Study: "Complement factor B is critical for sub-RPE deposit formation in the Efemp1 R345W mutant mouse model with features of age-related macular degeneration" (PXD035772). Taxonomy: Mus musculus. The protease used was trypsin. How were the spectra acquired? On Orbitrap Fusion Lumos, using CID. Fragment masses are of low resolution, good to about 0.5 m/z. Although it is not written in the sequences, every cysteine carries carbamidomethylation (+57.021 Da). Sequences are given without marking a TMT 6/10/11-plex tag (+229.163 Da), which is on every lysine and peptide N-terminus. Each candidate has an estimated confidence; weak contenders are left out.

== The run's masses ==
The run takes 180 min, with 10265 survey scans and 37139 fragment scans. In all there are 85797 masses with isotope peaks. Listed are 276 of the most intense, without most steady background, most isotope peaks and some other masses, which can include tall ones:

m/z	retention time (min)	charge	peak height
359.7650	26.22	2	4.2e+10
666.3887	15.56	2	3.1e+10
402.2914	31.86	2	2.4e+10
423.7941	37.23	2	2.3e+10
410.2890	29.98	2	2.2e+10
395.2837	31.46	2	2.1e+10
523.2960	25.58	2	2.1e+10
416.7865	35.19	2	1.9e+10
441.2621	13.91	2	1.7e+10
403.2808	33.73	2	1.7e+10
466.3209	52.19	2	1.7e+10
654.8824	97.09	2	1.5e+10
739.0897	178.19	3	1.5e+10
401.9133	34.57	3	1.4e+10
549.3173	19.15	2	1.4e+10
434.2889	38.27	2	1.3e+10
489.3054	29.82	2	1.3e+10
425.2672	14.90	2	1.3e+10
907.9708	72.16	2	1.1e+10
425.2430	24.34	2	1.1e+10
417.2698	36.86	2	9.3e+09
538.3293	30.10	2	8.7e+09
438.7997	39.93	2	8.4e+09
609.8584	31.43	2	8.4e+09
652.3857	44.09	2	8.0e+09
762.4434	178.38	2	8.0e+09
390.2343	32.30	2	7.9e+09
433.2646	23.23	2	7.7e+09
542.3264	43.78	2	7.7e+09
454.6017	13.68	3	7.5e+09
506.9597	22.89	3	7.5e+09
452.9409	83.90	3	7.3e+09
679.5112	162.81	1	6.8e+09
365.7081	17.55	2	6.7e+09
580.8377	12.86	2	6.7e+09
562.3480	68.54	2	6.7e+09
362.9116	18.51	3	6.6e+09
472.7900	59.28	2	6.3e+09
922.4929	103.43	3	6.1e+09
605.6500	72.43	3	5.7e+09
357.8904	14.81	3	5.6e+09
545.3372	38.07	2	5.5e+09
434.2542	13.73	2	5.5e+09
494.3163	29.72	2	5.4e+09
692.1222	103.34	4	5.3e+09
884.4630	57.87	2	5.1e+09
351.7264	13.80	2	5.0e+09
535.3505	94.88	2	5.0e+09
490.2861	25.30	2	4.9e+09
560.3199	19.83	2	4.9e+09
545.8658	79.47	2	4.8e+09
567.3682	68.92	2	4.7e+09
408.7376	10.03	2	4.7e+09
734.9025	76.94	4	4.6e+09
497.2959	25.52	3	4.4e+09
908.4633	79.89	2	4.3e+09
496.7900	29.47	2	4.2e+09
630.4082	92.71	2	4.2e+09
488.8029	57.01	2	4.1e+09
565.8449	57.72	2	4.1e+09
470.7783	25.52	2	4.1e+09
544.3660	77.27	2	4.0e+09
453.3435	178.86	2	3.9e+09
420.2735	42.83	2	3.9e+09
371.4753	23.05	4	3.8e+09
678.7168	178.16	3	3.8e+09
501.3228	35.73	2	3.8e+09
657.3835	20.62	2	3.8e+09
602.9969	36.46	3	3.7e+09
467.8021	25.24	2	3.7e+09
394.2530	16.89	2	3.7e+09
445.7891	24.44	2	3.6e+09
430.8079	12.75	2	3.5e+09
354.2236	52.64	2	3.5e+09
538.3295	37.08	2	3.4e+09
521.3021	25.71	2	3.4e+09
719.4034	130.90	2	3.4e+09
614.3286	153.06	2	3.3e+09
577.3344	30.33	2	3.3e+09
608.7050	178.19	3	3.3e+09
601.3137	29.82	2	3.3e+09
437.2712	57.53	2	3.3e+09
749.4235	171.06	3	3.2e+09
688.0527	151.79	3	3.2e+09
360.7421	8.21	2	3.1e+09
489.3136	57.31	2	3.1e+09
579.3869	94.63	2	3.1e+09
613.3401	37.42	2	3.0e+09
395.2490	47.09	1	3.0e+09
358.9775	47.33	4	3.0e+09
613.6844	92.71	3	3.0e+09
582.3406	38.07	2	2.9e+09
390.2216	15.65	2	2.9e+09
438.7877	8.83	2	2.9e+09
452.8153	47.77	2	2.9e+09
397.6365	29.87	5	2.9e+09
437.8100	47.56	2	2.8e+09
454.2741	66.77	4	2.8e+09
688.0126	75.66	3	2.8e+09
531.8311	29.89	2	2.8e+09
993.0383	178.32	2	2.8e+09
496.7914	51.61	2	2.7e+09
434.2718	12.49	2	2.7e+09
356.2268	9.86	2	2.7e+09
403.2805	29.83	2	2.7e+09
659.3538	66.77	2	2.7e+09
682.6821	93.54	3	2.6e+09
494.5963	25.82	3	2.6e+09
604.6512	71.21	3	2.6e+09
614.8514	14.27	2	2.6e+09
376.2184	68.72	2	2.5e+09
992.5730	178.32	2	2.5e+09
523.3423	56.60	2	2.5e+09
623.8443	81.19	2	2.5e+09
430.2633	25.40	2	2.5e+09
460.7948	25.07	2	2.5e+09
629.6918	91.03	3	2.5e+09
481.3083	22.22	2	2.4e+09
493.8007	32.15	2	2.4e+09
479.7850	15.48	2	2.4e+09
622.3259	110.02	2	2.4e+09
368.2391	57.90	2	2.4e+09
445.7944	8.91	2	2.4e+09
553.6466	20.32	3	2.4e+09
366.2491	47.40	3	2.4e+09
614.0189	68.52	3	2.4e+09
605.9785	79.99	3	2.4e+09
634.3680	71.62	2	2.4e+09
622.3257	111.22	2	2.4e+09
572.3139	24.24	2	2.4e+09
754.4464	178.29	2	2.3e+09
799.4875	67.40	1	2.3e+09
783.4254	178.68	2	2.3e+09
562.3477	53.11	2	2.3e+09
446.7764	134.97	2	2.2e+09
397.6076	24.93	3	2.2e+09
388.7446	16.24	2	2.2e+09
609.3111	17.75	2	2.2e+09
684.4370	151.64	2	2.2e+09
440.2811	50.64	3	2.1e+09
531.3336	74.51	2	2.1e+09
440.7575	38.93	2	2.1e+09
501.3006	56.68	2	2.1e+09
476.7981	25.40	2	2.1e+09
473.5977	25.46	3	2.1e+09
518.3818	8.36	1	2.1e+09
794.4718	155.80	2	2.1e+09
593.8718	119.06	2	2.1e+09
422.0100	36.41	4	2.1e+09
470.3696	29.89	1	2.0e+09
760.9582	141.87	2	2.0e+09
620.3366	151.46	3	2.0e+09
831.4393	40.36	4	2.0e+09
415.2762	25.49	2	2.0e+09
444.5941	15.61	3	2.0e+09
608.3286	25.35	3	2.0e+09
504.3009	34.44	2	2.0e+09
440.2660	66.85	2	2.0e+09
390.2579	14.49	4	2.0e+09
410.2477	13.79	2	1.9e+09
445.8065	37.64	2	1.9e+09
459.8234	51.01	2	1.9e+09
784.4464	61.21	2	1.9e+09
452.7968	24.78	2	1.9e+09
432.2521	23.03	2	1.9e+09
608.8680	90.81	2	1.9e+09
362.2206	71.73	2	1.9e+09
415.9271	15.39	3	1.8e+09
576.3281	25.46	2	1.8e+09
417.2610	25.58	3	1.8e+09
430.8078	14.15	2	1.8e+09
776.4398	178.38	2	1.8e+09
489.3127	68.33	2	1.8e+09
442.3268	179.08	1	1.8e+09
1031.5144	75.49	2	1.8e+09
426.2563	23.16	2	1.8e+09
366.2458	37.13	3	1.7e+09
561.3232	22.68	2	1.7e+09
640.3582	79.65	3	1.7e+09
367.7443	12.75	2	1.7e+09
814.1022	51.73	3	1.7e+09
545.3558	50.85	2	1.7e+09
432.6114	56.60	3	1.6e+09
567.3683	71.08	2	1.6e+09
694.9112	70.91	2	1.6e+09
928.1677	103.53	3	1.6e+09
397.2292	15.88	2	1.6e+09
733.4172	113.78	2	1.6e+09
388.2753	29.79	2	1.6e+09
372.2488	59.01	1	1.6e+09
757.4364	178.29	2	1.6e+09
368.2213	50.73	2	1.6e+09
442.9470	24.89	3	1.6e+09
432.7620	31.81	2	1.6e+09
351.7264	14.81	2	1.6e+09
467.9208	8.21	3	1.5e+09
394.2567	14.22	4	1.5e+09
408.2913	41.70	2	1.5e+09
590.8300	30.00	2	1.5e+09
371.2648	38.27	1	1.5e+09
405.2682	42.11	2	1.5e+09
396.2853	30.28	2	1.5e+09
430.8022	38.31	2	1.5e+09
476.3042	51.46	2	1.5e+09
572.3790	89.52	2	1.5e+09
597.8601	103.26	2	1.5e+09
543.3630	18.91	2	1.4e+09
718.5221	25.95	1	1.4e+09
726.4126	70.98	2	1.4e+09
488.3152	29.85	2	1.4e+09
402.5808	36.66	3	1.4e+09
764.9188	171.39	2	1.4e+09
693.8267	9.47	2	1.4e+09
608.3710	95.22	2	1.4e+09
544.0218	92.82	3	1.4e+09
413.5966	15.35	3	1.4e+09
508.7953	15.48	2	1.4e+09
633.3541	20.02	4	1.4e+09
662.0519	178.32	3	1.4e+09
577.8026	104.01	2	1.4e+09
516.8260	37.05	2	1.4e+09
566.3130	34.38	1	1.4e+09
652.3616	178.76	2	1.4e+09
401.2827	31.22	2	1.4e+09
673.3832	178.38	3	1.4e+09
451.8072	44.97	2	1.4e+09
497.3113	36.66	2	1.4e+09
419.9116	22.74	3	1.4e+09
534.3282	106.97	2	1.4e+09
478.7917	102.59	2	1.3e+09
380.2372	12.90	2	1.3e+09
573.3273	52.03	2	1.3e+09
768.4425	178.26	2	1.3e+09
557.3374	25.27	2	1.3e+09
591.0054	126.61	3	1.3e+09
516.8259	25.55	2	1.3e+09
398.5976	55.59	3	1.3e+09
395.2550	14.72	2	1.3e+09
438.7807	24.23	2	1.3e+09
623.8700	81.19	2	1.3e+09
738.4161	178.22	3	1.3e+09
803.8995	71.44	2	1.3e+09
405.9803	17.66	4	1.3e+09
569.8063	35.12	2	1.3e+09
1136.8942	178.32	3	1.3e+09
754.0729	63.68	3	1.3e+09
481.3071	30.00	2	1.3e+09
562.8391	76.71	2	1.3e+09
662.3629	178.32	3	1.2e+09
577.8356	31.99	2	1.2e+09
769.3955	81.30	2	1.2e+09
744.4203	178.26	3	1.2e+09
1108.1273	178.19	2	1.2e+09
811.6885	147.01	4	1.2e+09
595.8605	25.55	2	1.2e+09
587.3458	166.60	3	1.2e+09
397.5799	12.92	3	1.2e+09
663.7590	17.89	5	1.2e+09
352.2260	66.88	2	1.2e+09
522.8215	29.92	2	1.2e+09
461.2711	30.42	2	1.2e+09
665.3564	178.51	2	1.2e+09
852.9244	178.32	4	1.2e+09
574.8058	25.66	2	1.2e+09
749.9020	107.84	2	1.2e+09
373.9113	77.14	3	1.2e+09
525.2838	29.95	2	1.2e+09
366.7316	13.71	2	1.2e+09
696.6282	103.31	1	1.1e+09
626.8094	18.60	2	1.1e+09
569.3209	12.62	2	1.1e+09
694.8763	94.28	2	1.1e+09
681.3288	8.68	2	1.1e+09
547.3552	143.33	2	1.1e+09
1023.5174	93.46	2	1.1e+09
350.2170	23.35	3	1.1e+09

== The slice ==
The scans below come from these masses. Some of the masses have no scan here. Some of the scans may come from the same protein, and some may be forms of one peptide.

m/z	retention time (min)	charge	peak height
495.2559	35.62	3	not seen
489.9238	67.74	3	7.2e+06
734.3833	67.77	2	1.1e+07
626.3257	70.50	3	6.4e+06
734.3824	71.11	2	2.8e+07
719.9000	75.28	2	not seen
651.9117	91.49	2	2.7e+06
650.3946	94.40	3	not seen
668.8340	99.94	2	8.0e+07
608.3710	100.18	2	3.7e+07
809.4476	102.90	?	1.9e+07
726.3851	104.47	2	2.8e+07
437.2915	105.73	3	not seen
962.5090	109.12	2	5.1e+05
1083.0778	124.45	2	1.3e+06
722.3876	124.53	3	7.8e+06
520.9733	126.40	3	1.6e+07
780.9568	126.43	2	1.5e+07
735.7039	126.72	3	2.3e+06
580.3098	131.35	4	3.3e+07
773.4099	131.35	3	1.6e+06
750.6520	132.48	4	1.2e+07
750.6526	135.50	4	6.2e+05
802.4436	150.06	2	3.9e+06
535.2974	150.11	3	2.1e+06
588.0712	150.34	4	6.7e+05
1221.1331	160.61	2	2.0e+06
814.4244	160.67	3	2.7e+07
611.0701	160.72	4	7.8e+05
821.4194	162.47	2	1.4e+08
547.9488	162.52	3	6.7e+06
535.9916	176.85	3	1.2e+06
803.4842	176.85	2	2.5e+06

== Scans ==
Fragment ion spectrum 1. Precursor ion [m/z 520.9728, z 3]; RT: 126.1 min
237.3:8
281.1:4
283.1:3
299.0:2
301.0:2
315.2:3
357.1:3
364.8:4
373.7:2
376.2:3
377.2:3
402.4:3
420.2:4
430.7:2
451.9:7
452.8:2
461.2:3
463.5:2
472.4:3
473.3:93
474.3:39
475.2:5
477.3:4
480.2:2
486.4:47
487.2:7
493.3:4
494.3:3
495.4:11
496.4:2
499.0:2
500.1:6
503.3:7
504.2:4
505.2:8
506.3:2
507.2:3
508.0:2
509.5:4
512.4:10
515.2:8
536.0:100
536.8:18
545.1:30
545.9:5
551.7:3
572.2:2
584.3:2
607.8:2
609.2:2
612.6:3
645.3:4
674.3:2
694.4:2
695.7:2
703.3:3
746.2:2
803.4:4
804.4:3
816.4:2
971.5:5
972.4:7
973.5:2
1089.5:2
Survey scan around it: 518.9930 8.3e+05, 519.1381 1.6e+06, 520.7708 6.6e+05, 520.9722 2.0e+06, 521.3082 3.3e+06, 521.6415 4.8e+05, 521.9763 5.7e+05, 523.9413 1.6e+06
Top candidate: M[+15.9949]PSLEVSVPK
Estimated confidence: almost certain
From: AHNAK nucleoprotein (Ahnak, E9Q616)
Ions assigned:
536.0  b8-H2O++
473.3  y2+
486.4  b7-H2O++
545.1  b8++
495.4  b7++
515.2  precursor-H2O+++
451.9  b6++
803.4  b5+
402.4  b5++
377.2  b1+
804.4  b5+ isotope
376.2  y1+

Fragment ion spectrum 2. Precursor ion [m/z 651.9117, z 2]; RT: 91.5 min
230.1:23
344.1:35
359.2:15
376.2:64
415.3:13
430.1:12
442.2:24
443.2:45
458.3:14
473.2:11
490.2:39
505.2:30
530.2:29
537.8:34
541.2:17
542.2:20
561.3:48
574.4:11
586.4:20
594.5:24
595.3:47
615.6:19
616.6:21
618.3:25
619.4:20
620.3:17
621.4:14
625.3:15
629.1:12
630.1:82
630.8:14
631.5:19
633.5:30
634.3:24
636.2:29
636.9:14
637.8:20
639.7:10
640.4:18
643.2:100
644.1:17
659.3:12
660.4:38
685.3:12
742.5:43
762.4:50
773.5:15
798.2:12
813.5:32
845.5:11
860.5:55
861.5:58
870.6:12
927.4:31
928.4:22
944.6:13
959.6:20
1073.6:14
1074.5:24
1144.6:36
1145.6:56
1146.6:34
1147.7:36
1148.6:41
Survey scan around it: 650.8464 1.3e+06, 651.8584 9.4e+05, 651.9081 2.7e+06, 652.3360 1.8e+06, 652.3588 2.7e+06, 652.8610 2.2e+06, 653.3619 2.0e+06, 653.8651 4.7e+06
Top candidate: NVSLVAGGK
Estimated confidence: almost certain
From: Serine/threonine-protein kinase MAK (Mak, Q04859)
Ions assigned:
376.2  y1+
860.5  y7+
561.3  y4+
443.2  b2+
742.5  b5+
490.2  y3+
660.4  y5+
344.1  b1+
813.5  b6+
927.4  b8+
530.2  b3+
928.4  b8+ isotope
959.6  y8+
625.3  b4-H2O+
773.5  y6+
359.2  y1-NH3+
415.3  a2+ or y2-H2O+
870.6  b7+
473.2  y3-NH3+

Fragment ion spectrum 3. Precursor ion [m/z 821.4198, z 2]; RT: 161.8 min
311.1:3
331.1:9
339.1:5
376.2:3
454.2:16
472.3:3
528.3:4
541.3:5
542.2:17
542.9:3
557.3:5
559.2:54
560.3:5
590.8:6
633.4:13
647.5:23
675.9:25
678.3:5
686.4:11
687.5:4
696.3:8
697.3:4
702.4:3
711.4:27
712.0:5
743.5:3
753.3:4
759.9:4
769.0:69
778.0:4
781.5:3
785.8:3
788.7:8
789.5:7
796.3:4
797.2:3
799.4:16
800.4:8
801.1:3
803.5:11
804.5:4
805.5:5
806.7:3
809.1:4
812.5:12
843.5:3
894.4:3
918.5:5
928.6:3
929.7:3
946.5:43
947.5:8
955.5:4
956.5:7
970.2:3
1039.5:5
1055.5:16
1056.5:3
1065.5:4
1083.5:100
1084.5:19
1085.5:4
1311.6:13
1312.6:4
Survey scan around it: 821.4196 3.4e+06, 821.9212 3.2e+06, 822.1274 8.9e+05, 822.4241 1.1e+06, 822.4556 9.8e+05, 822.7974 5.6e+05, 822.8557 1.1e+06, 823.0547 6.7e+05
Top candidate: TPEELFHPLGADS
Estimated confidence: almost certain
From: Solute carrier family 2, facilitated glucose transporter member 1 (Slc2a1, P17809)
Ions assigned:
1083.5  b7+
769.0  b12++
559.2  y6+
946.5  b6+
711.4  b11++
675.9  b10++
647.5  b9++ or y12-H2O++
1084.5  b7+ isotope
542.2  b7++
799.4  b5+
1055.5  a7+
1311.6  y12+
812.5  precursor-H2O++
686.4  b4+
331.1  b1+
800.4  b5+ isotope
947.5  b6+ isotope
696.3  y7+
956.5  y9+
678.3  y7-H2O+
560.3  y6+ isotope
557.3  b3+
541.3  y6-H2O+
918.5  a6+
697.3  y7+ isotope
1312.6  y12+ isotope
1065.5  b7-H2O+
687.5  b4+ isotope
843.5  y8+
781.5  b5-H2O+

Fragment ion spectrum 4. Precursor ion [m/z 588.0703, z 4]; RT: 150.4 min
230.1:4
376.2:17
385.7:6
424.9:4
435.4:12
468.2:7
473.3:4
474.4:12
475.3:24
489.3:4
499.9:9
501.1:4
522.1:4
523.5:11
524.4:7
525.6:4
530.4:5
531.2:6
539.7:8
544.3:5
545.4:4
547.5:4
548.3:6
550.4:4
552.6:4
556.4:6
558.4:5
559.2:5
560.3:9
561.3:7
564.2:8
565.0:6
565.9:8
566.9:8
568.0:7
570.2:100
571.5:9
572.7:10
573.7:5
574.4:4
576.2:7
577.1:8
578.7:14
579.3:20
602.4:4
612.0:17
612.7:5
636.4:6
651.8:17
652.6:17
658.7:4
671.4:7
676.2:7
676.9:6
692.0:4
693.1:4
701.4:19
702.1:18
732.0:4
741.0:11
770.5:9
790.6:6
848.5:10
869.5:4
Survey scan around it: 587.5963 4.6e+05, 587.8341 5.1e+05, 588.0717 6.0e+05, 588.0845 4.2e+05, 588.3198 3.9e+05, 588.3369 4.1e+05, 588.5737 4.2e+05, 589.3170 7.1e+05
Top candidate: SQLIVVEEGSEPSELM[+15.9949]K
Estimated confidence: almost certain
From: Scinderin (Scin, Q60604)
Ions assigned:
475.3  y6++
376.2  y1+
612.0  y9++
741.0  y11++
523.5  y2+
848.5  b14-H2O++
770.5  b5+
564.2  b8++
671.4  b4+
558.4  b3+
530.4  a3+
869.5  b6+

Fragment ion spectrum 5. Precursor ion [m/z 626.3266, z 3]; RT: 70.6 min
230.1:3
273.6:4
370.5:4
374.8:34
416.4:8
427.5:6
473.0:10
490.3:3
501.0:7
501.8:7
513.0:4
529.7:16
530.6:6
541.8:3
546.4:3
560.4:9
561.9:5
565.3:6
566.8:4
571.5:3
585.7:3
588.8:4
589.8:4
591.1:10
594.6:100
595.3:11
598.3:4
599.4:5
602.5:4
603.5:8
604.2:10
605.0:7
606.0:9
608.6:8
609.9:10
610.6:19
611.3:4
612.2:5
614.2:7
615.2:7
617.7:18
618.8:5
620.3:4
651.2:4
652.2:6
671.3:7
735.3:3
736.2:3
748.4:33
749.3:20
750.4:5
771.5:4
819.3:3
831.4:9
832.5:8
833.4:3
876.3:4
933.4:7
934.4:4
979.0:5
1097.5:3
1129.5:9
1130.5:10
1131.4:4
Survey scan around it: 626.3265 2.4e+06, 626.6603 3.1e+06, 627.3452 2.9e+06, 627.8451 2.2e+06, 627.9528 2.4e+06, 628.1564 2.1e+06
Top candidate: QDVVCIGGAPPGANHR
Estimated confidence: highly likely
From: Gamma-2-syntrophin (Sntg2, Q925E0)
Ions assigned:
374.8  y7++
748.4  y7+
749.3  y7+ isotope
529.7  b8++
604.2  y12++
473.0  b2+ or b6++
831.4  b5+
1129.5  b9+
671.3  b4+
933.4  y10+
565.3  b9++
651.2  y6+
876.3  y9+
934.4  y10+ isotope
819.3  y8+

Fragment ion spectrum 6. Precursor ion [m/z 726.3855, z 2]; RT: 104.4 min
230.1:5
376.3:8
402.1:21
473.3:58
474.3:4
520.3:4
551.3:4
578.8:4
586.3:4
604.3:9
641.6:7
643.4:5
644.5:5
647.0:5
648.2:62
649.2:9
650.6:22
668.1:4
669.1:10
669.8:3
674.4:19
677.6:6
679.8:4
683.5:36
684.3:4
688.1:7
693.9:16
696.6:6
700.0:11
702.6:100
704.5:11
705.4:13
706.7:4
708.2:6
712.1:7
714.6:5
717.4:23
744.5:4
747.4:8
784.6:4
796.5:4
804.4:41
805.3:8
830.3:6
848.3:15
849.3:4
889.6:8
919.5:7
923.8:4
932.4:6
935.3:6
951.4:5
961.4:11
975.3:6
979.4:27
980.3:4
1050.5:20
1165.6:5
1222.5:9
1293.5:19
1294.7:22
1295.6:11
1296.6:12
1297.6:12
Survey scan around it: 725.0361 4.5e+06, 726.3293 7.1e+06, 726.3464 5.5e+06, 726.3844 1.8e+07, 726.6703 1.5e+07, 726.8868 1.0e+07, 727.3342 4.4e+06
Top candidate: GDMDVTMPK
Estimated confidence: almost certain
From: AHNAK nucleoprotein (Ahnak, E9Q616)
Ions assigned:
648.2  b4+
473.3  y2+
804.4  y5+
979.4  b7+
717.4  precursor-H2O++
402.1  b2+
1050.5  y7+
848.3  b6+
705.4  y4+
961.4  b7-H2O+
604.3  y3+
649.2  b4+ isotope
376.3  y1+
747.4  b5+
805.3  y5+ isotope
919.5  y6+
830.3  b6-H2O+
951.4  a7+
1165.6  y8+
980.3  b7+ isotope
474.3  y2+ isotope
849.3  b6+ isotope
586.3  y3-H2O+

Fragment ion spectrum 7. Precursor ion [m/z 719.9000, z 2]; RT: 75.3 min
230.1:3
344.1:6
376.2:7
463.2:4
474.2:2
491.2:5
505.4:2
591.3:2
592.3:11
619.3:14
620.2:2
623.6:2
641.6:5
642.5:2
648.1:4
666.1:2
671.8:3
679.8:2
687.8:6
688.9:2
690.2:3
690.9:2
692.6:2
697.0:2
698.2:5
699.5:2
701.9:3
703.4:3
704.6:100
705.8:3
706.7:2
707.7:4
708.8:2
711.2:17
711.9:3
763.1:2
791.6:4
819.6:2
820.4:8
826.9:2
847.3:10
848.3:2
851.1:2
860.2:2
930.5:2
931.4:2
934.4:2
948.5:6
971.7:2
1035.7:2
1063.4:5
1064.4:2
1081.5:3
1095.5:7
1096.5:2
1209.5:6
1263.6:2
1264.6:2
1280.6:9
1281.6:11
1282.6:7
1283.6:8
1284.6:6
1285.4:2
Top candidate: NFQVESEK
Estimated confidence: almost certain
From: Guanylate-binding protein 3 (Gbp3, Q61107)
Ions assigned:
711.2  precursor-H2O++
619.3  b3+
592.3  y3+
847.3  b5+
820.4  y5+
1095.5  y7+
376.2  y1+
948.5  y6+
344.1  b1+
1063.4  b7+
491.2  b2+
463.2  a2+
703.4  y4-H2O+
505.4  y2+
934.4  b6+
591.3  a3+
930.5  y6-H2O+
1096.5  y7+ isotope
474.2  b2-NH3+
1064.4  b7+ isotope
620.2  b3+ isotope
848.3  b5+ isotope

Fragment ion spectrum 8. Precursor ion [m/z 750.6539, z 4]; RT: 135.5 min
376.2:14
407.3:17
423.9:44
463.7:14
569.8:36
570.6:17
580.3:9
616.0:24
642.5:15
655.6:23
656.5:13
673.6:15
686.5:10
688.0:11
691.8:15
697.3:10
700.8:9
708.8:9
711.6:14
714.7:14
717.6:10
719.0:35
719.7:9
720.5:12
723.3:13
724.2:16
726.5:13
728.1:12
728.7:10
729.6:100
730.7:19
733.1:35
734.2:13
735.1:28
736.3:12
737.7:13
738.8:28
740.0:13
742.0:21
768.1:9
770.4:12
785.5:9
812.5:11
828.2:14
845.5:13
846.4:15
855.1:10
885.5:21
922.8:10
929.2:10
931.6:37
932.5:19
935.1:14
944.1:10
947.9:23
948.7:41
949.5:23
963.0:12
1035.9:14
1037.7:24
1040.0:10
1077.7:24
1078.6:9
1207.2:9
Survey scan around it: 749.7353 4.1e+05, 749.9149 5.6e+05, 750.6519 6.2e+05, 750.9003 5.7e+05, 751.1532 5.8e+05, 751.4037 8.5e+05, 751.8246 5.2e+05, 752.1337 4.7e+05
Top candidate: KPELPDGDNDDDVVADISNRK
Estimated confidence: almost certain
From: Scinderin (Scin, Q60604)
Ions assigned:
729.6  y18+++
423.9  y5++
931.6  y15++
569.8  b6++
1077.7  b16++
1037.7  y17++
885.5  b12++
407.3  b3++
846.4  y5+
673.6  y10++
376.2  y1+
828.2  b11++
935.1  b13++
845.5  y13++
770.4  b10++
1207.2  y20++
785.5  a3+

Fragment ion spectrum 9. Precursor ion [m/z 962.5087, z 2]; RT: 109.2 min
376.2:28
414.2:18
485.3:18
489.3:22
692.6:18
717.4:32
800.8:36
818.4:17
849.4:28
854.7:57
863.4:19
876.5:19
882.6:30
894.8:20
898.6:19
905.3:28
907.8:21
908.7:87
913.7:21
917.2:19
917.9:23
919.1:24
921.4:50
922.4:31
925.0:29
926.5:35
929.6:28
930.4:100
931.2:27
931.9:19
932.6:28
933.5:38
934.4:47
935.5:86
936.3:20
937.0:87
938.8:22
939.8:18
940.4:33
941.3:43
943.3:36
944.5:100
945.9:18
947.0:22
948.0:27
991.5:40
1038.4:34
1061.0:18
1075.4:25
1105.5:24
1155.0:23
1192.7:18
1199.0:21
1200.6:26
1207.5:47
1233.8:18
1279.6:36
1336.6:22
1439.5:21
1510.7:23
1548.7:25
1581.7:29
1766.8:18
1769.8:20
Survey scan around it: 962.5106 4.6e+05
Top candidate: LAACSSGDTDEVLK
Estimated confidence: almost certain
From: Protein phosphatase 1 regulatory subunit 12A (Ppp1r12a, Q9DBR7)
Ions assigned:
1207.5  b10+
991.5  b8+
933.5  y6+
1279.6  y10+
717.4  y4+
1581.7  y13+
376.2  y1+
1548.7  b13+
1105.5  y8+
1510.7  y12+
489.3  y2+
1336.6  b11+
1439.5  y11+
485.3  b3+
414.2  b2+
1192.7  y9+

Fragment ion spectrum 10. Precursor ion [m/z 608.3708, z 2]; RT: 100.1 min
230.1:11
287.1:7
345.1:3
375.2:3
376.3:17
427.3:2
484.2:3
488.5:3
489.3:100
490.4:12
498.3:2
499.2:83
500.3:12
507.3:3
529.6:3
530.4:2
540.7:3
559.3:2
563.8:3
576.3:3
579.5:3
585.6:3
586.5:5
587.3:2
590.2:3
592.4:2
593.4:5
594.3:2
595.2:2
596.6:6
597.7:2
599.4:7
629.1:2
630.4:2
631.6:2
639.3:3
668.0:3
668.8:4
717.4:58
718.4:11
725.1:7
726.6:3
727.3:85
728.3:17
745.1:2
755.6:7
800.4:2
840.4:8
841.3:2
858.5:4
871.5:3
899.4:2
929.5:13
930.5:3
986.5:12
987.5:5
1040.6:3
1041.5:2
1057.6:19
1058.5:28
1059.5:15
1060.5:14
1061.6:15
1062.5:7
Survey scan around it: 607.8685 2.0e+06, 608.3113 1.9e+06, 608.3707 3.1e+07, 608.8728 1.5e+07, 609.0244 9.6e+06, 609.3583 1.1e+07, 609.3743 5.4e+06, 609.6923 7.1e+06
Top candidate: GPDIDIK
Estimated confidence: less likely
From: AHNAK nucleoprotein (Ahnak, E9Q616), if the peptide is right
Ions assigned:
489.3  y2+
727.3  b5+
499.2  b3+
717.4  y4+
728.3  b5+ isotope
376.3  y1+
929.5  y6+
490.4  y2+ isotope
500.3  b3+ isotope
718.4  y4+ isotope
840.4  b6+
287.1  b1+
599.4  precursor-H2O++
930.5  y6+ isotope
841.3  b6+ isotope

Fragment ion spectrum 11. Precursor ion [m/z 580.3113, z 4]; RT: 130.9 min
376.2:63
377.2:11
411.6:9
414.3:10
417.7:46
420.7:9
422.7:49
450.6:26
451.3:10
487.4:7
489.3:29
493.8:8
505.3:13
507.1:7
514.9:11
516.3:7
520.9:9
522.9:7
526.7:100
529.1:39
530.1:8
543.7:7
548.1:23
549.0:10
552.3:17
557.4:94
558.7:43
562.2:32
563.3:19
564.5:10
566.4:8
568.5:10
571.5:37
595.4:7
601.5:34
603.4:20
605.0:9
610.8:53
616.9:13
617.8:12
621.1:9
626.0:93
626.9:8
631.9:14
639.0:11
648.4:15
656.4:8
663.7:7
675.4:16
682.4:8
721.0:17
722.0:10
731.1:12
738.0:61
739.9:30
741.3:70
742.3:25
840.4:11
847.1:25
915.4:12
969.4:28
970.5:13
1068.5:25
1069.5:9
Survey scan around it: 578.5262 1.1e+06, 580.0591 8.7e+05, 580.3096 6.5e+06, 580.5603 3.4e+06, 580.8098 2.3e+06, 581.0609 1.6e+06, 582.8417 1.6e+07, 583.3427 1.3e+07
Top candidate: VEAPDVEVHGPDW[+31.9898]HLK
Estimated confidence: highly likely
From: AHNAK nucleoprotein (Ahnak, E9Q616)
Ions assigned:
526.7  y11+++
557.4  y7++
626.0  y8++
741.3  b5+
376.2  y1+
738.0  b12++
610.8  b14+++
422.7  y4++
417.7  y8+++
529.1  b3+ or y6++
739.9  y10++
489.3  y2+
969.4  b7+
847.1  y12++ or b13++
742.3  b5+ isotope
1068.5  b8+
603.4  b9++
675.4  y9++
631.9  b10++
970.5  b7+ isotope
915.4  b14++
377.2  y1+ isotope
840.4  b6+
1069.5  b8+ isotope
493.8  y10+++

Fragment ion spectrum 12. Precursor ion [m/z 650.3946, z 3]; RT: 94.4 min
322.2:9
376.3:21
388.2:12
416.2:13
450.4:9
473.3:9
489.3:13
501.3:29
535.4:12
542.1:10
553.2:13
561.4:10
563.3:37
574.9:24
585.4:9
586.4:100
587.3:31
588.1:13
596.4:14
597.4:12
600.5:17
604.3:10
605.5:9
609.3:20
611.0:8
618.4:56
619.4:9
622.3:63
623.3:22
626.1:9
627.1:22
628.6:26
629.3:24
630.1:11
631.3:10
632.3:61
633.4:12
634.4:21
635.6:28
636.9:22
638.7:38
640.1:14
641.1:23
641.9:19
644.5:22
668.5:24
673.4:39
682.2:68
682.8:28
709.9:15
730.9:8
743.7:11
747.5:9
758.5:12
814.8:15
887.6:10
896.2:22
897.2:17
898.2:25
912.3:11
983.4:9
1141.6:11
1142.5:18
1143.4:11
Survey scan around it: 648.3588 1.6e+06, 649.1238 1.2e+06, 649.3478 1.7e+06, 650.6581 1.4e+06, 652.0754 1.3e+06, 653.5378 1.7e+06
Top candidate: KTSPEFSQPLK
Estimated confidence: almost certain
From: Thioredoxin-related transmembrane protein 1 (Tmx1, Q8VBT0)
Ions assigned:
586.4  y3+
682.2  y10++
622.3  y9-H2O++
618.4  b7++
501.3  b5++
574.9  b6++
644.5  precursor-H2O+++
376.3  y1+
489.3  y2+
758.5  b3-NH3+
388.2  b3++
747.5  a3+
730.9  b9++

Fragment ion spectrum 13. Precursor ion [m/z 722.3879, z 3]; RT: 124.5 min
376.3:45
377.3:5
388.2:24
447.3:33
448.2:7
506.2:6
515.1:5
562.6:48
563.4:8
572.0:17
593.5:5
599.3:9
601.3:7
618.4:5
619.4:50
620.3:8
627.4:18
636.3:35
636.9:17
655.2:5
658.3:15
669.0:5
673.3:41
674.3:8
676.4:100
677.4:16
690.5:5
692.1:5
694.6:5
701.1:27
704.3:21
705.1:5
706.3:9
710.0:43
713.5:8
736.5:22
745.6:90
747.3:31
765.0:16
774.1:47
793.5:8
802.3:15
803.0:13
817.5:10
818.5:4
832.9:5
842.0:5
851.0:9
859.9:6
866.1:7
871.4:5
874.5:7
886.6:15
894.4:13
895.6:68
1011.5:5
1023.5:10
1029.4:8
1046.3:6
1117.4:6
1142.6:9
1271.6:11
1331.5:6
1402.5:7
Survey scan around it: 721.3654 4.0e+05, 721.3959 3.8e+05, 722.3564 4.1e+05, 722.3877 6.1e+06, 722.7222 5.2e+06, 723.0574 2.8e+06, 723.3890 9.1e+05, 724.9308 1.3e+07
Top candidate: SAPSTPTGTLEFAGGDAK
Estimated confidence: almost certain
From: AHNAK nucleoprotein (Ahnak, E9Q616)
Ions assigned:
676.4  y5+
745.6  b13++
895.6  b17++
619.4  y4+
774.1  b14++
376.3  y1+
710.0  b12++
673.3  b5+
636.3  b11++
447.3  y2+
747.3  y6+
701.1  b12-H2O++
388.2  b2+
736.5  b13-H2O++
627.4  b11-H2O++
572.0  b10++
765.0  b14-H2O++
677.4  y5+ isotope
886.6  b17-H2O++
658.3  y5-H2O+
802.3  b15++
894.4  y7+
1271.6  b11+
1023.5  y8+
1142.6  b10+
851.0  b16-H2O++
620.3  y4+ isotope
793.5  b15-H2O++
1029.4  b9+
674.3  b5+ isotope
601.3  y4-H2O+
448.2  y2+ isotope
859.9  b16++
506.2  b9-H2O++
1011.5  b9-H2O+
871.4  b7+
377.3  y1+ isotope

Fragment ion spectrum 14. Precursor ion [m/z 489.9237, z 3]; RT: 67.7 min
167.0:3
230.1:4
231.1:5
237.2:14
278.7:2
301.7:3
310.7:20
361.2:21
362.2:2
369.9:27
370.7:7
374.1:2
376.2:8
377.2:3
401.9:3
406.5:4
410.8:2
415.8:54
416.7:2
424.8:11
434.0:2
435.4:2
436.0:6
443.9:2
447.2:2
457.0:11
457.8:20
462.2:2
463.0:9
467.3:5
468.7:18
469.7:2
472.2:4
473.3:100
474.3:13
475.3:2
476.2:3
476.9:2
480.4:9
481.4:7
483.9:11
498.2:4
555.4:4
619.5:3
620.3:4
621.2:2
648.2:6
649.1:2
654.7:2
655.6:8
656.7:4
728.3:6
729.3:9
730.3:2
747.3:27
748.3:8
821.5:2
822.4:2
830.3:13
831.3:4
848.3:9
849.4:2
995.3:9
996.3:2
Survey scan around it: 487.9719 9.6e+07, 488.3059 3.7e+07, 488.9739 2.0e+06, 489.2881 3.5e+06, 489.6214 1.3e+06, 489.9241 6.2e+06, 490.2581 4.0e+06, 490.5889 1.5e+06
Relative to scan 6, the neutral mass is about 15.99 Da heavier. The peaks in common include that scan's b4+, b5+, b6+, y1+ and y2+. Moved by the same mass: scan 6's b7+ to 995.3, y3+ to 620.3.
Top candidate: GDMDVTM[+15.9949]PK
Estimated confidence: almost certain
From: AHNAK nucleoprotein (Ahnak, E9Q616)
Ions assigned:
473.3  y2+
415.8  b6-H2O++
747.3  b5+
361.2  y4++
310.7  y3++
468.7  y6++
237.2  y2++
830.3  b6-H2O+
474.3  y2+ isotope
424.8  b6++
483.9  precursor-H2O+++
848.3  b6+
995.3  b7+
729.3  b5-H2O+
748.3  b5+ isotope
376.2  y1+
648.2  b4+
620.3  y3+
831.3  b6-H2O+ isotope
498.2  b7++
996.3  b7+ isotope
849.4  b6+ isotope
649.1  b4+ isotope
730.3  b5-H2O+ isotope
621.2  y3+ isotope

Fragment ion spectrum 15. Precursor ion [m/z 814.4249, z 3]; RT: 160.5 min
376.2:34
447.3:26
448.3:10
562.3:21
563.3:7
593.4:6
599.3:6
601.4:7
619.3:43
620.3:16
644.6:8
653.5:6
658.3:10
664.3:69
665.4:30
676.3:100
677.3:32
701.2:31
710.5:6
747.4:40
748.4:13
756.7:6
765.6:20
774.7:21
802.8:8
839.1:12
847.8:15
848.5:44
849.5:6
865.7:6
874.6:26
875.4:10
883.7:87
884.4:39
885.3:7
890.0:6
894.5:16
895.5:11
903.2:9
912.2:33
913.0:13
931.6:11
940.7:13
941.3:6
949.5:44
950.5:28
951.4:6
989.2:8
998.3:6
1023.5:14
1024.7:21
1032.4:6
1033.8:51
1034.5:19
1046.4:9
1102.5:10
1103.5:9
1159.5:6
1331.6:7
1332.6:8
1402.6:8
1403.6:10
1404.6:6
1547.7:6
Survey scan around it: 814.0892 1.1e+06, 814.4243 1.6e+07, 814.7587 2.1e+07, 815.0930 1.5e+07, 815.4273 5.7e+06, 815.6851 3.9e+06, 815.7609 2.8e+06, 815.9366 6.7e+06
Relative to scan 13, the neutral mass is about 276.11 Da heavier. Recurring here: scan 13's y1+, y2+, y4+, y5+, y6+, y7+ and y8+. Moved by the same mass, divided by the ion's charge: scan 13's b2+ to 664.3 (b4+ here), b5+ to 949.5 (b7+ here), b11+ to 1547.7 (b13+ here), b11++ to 774.7 (b13++ here), b12++ to 847.8 (b14++ here).
Top candidate: EFSAPSTPTGTLEFAGGDAK
Estimated confidence: almost certain
From: AHNAK nucleoprotein (Ahnak, E9Q616)
Ions assigned:
676.3  y5+
883.7  b15++
664.3  b4+
1033.8  b19++
949.5  b7+
619.3  y4+
747.4  y6+
376.2  y1+
912.2  b16++
677.3  y5+ isotope
701.2  b12-H2O++
665.4  b4+ isotope
950.5  b7+ isotope
447.3  y2+
874.6  b15-H2O++
774.7  b13++
562.3  y3+
1024.7  b19-H2O++
765.6  b13-H2O++
620.3  y4+ isotope
894.5  y7+
847.8  b14++
1023.5  y8+
940.7  b17++
748.4  y6+ isotope
839.1  b14-H2O++
931.6  b17-H2O++ or b7-H2O+
895.5  y7+ isotope
448.3  y2+ isotope
658.3  y5-H2O+
903.2  b16-H2O++
1046.4  b8+
644.6  b11-H2O++
601.4  y4-H2O+
563.3  y3+ isotope
593.4  b3+
998.3  b18++
1547.7  b13+
653.5  b11++

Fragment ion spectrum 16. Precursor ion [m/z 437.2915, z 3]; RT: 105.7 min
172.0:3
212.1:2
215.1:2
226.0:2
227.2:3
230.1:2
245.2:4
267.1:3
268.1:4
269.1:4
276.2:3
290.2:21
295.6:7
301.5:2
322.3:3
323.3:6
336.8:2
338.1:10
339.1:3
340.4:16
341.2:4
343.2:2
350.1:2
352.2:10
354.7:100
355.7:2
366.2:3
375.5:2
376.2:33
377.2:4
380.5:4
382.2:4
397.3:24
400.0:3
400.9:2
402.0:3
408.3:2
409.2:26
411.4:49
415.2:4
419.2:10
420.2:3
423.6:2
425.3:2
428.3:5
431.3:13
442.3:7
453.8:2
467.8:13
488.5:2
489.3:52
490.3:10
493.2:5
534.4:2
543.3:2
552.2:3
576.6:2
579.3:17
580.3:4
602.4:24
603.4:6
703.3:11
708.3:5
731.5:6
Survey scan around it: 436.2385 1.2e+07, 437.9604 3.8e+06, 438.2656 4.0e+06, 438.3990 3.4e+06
Top candidate: IVHEILK
Estimated confidence: highly likely
From: Anoctamin-2 (Ano2, Q8CFW1)
Ions assigned:
354.7  b4++
489.3  y2+
411.4  b5++
376.2  y1+
602.4  y3+
290.2  b3++ or y5+++
579.3  b3+
467.8  b6++
431.3  precursor-H2O+++
490.3  y2+ isotope
442.3  b2+
603.4  y3+ isotope
731.5  y4+
708.3  b4+
580.3  b3+ isotope
377.2  y1+ isotope
343.2  b1+

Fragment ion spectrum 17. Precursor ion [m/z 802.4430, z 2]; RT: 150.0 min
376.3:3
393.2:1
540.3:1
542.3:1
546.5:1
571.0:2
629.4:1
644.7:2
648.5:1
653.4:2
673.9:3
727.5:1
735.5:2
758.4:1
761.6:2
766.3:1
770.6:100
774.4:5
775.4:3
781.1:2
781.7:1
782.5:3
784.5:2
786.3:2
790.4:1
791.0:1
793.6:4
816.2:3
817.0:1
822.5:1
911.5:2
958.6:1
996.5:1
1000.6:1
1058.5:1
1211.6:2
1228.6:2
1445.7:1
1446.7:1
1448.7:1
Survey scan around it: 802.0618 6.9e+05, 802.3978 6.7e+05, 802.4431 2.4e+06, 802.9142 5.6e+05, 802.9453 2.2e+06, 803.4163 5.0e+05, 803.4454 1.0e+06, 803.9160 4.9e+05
Top candidate: YFLEEM[+15.9949]GIK
Estimated confidence: highly likely
From: Vascular cell adhesion protein 1 (Vcam1, P29533)
Ions assigned:
793.6  precursor-H2O++
376.3  y1+
782.5  b4+
911.5  b5+
1228.6  b8+
1058.5  b6+

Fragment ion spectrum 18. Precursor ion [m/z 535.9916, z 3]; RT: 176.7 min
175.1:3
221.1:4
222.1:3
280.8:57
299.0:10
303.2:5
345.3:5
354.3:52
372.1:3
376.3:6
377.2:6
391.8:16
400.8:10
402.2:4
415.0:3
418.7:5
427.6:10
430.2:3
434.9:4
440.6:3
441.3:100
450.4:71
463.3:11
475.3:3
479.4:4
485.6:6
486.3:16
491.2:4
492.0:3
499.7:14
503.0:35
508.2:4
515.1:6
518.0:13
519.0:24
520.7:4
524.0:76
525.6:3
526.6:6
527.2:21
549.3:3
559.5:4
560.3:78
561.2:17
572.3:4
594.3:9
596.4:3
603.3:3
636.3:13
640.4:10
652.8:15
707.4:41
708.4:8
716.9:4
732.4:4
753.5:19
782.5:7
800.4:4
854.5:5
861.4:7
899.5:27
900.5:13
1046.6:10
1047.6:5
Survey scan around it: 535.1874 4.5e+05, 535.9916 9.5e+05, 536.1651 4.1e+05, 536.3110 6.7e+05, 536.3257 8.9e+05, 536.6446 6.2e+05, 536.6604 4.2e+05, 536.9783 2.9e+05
Top candidate: DIQLTVFPSK
Estimated confidence: almost certain
From: Vascular cell adhesion protein 1 (Vcam1, P29533)
Ions assigned:
441.3  b6-H2O++
560.3  y3+
524.0  b7++
450.4  b6++
280.8  y3++
354.3  y4++
707.4  y4+
899.5  b6+
561.2  y3+ isotope
391.8  b5-H2O++
900.5  b6+ isotope
463.3  y2+
400.8  b5++
1046.6  b7+
708.4  y4+ isotope
782.5  b5-H2O+
376.3  y1+
1047.6  b7+ isotope
345.3  b1+
800.4  b5+
572.3  b8++
430.2  a2+

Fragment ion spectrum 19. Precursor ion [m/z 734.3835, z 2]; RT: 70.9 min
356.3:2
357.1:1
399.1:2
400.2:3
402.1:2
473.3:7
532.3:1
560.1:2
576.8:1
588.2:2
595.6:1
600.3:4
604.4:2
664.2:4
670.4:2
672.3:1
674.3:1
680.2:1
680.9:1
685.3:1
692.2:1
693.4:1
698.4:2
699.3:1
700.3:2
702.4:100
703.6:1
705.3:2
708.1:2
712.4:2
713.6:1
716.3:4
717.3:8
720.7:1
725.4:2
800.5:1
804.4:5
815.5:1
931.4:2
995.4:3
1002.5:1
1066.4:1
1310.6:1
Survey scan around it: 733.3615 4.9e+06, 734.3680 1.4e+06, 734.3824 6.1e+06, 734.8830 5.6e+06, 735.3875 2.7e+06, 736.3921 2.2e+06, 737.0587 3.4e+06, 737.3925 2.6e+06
Compared with scan 6, this peptide measures about 16.00 Da heavier. Recurring here: that scan's y2+, y3+ and y5+. Shifted by that mass: that scan's b4+ to 664.2, b7+ to 995.4.
Top candidate: GDM[+15.9949]DVTMPK
Estimated confidence: highly likely
From: AHNAK nucleoprotein (Ahnak, E9Q616)
Ions assigned:
473.3  y2+
804.4  y5+
664.2  b4+
995.4  b7+
604.4  y3+

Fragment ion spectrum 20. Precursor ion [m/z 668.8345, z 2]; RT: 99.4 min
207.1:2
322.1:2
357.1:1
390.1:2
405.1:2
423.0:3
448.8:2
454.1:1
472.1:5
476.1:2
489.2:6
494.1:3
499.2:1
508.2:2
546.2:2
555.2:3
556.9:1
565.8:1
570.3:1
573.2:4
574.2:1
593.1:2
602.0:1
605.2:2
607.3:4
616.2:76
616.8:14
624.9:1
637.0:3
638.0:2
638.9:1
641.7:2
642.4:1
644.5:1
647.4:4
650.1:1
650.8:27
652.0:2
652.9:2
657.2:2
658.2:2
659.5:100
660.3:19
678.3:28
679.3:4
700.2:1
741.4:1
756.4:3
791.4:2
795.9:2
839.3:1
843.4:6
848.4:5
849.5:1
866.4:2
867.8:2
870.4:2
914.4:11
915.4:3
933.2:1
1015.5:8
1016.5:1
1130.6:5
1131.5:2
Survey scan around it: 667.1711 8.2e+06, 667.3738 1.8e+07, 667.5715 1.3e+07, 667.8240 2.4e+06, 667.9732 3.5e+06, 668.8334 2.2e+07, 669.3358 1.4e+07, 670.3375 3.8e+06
Top candidate: CVGLPSATDTS
Estimated confidence: almost certain
From: Thioredoxin-related transmembrane protein 1 (Tmx1, Q8VBT0)
Ions assigned:
678.3  y7+
914.4  b7+
1015.5  b8+
843.4  b6+
489.2  b2+
1130.6  b9+
848.4  y9+
679.3  y7+ isotope
915.4  b7+ isotope
423.0  y4+
494.1  y5+
756.4  b5+
405.1  y4-H2O+
207.1  y2+
1131.5  b9+ isotope
1016.5  b8+ isotope
849.5  y9+ isotope

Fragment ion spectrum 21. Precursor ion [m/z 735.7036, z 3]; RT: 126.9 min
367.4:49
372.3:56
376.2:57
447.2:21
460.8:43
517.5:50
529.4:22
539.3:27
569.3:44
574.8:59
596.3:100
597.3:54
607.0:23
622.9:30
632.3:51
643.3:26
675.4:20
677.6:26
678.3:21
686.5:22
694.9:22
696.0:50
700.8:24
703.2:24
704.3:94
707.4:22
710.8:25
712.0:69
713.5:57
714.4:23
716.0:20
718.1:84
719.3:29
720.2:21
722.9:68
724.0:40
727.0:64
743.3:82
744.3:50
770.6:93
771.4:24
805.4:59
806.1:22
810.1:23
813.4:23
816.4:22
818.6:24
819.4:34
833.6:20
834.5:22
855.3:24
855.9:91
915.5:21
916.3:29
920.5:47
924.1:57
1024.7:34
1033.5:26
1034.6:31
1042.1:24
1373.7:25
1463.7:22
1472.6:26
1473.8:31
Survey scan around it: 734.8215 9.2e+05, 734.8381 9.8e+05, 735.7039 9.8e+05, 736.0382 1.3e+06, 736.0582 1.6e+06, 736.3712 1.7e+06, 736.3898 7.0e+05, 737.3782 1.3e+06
Top candidate: SVINNYLDANEPPSSEAR
Estimated confidence: highly likely
From: Anoctamin-2 (Ano2, Q8CFW1)
Ions assigned:
743.3  y7+
722.9  b11-H2O++
372.3  y7++
744.3  y7+ isotope
920.5  b6+
916.3  b15++
643.3  b4+ or y12++
1033.5  b7+
855.3  y8-NH3+
529.4  b3+ or y10++
716.0  y13-H2O++

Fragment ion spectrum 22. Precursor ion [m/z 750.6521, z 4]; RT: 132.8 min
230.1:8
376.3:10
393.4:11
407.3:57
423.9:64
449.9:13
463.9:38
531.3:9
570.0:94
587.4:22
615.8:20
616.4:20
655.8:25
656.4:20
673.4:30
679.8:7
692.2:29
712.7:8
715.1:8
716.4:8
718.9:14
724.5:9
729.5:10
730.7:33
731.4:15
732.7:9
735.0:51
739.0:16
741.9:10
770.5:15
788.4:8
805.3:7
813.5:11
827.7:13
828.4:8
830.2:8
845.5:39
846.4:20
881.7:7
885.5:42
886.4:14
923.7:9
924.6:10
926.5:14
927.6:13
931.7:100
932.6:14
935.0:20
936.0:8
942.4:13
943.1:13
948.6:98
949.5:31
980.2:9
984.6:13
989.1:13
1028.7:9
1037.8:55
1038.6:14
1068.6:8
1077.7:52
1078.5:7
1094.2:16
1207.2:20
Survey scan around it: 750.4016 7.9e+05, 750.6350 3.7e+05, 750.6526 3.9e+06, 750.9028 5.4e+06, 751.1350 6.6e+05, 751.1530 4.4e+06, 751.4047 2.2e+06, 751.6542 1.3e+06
Same precursor as scan 8, but 3 min earlier. Recurring here: scan 8's b16++, y1+, y5++, y10++, y13++, y15++, y17++ and y20++.
Top candidate: KPELPDGDNDDDVVADISNRK
Estimated confidence: almost certain
From: Scinderin (Scin, Q60604)
Ions assigned:
931.7  y15++
570.0  b6++
423.9  y5++
407.3  b3++
1037.8  y17++
1077.7  b16++
885.5  b12++
845.5  y13++
463.9  b4++
730.7  y11++
673.4  y10++
692.2  y17+++
655.8  b8++
587.4  b1+
935.0  b13++
1207.2  y20++
1094.2  y18++
770.5  b10++
926.5  b4+
989.1  y16++
984.6  b14++
813.5  b3+
376.3  y1+
788.4  y12++
828.4  b11++ or y5-H2O+
1068.6  b16-H2O++
716.4  y4-NH3+
805.3  y20+++

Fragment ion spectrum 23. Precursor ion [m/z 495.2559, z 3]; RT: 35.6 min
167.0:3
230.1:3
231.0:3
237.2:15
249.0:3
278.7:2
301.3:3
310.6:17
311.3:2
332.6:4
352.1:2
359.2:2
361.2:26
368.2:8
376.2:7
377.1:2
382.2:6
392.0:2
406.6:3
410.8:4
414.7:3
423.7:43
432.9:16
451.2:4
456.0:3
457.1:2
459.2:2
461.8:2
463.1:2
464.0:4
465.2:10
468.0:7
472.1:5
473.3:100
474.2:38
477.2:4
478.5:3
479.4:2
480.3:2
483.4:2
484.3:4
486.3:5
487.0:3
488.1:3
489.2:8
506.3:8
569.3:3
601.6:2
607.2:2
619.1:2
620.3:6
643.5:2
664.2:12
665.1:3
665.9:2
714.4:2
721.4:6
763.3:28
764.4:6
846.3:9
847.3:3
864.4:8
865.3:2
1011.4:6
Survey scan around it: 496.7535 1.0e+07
Compared with scan 19, this peptide measures about 15.99 Da heavier. Recurring here: that scan's b4+ and y2+. Moved by the same mass: scan 19's b7+ to 1011.4, y3+ to 620.3.
Top candidate: GDM[+15.9949]DVTM[+15.9949]PK
Estimated confidence: almost certain
From: AHNAK nucleoprotein (Ahnak, E9Q616)
Ions assigned:
473.3  y2+
423.7  b6-H2O++
474.2  y2+ isotope
763.3  b5+
361.2  y4++
310.6  y3++
432.9  b6++
237.2  y2++
664.2  b4+
846.3  b6-H2O+
506.3  b7++
489.2  precursor-H2O+++
864.4  b6+
376.2  y1+
764.4  b5+ isotope
382.2  b5++
620.3  y3+
1011.4  b7+
721.4  y4+
332.6  b4++
410.8  y5++
847.3  b6-H2O+ isotope
665.1  b4+ isotope
865.3  b6+ isotope
377.1  y1+ isotope

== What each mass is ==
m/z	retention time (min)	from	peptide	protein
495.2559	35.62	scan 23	GDM[+15.9949]DVTM[+15.9949]PK	Ahnak
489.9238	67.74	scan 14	GDMDVTM[+15.9949]PK	Ahnak
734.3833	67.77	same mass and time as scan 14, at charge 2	GDMDVTM[+15.9949]PK	Ahnak
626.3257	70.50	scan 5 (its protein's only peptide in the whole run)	QDVVCIGGAPPGANHR	Sntg2 (rests on one peptide)
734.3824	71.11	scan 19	GDM[+15.9949]DVTMPK	Ahnak
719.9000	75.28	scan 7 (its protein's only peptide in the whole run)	NFQVESEK	Gbp3 (rests on one peptide)
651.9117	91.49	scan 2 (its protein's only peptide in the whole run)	NVSLVAGGK	Mak (rests on one peptide)
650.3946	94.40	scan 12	KTSPEFSQPLK	Tmx1
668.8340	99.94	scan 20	CVGLPSATDTS	Tmx1
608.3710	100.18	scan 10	GPDIDIK (only a guess)	Ahnak, if the peptide is right
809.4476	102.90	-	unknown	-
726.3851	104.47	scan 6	GDMDVTMPK	Ahnak
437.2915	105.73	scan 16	IVHEILK	Ano2
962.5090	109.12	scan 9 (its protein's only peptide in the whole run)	LAACSSGDTDEVLK	Ppp1r12a (rests on one peptide)
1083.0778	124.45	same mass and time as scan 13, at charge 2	SAPSTPTGTLEFAGGDAK	Ahnak
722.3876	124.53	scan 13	SAPSTPTGTLEFAGGDAK	Ahnak
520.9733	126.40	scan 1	M[+15.9949]PSLEVSVPK	Ahnak
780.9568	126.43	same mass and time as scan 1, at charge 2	M[+15.9949]PSLEVSVPK	Ahnak
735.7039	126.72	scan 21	SVINNYLDANEPPSSEAR	Ano2
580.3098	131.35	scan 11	VEAPDVEVHGPDW[+31.9898]HLK	Ahnak
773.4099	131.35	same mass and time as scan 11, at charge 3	VEAPDVEVHGPDW[+31.9898]HLK	Ahnak
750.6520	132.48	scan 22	KPELPDGDNDDDVVADISNRK	Scin
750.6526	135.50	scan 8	KPELPDGDNDDDVVADISNRK	Scin
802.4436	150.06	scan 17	YFLEEM[+15.9949]GIK	Vcam1
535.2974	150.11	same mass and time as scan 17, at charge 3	YFLEEM[+15.9949]GIK	Vcam1
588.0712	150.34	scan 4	SQLIVVEEGSEPSELM[+15.9949]K	Scin
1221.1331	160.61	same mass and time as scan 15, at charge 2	EFSAPSTPTGTLEFAGGDAK	Ahnak
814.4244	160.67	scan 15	EFSAPSTPTGTLEFAGGDAK	Ahnak
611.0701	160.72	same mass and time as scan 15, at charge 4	EFSAPSTPTGTLEFAGGDAK	Ahnak
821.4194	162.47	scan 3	TPEELFHPLGADS	Slc2a1
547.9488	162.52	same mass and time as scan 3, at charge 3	TPEELFHPLGADS	Slc2a1
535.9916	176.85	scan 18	DIQLTVFPSK	Vcam1
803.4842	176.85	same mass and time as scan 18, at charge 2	DIQLTVFPSK	Vcam1

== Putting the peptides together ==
- Scans 1, 6, 11, 13, 14, 15, 19 and 23: 5 peptides of AHNAK nucleoprotein (Ahnak, E9Q616). These scans cover residues 1613-1628, 1781-1789, 4684-4693 and 5561-5580 of its 5656 residues. Scan 10 may belong here too.
- Scans 4, 8 and 22: 2 peptides of Scinderin (Scin, Q60604). These scans cover residues 206-222 and 227-247 of its 715 residues.
- Scans 12 and 20: 2 peptides of Thioredoxin-related transmembrane protein 1 (Tmx1, Q8VBT0). These scans cover residues 221-231 and 268-278 of its 278 residues.
- Scans 16 and 21: 2 peptides of Anoctamin-2 (Ano2, Q8CFW1). These scans cover residues 69-86 and 280-286 of its 1002 residues.
- Scans 17 and 18: 2 peptides of Vascular cell adhesion protein 1 (Vcam1, P29533). These scans cover residues 451-459 and 602-611 of its 739 residues.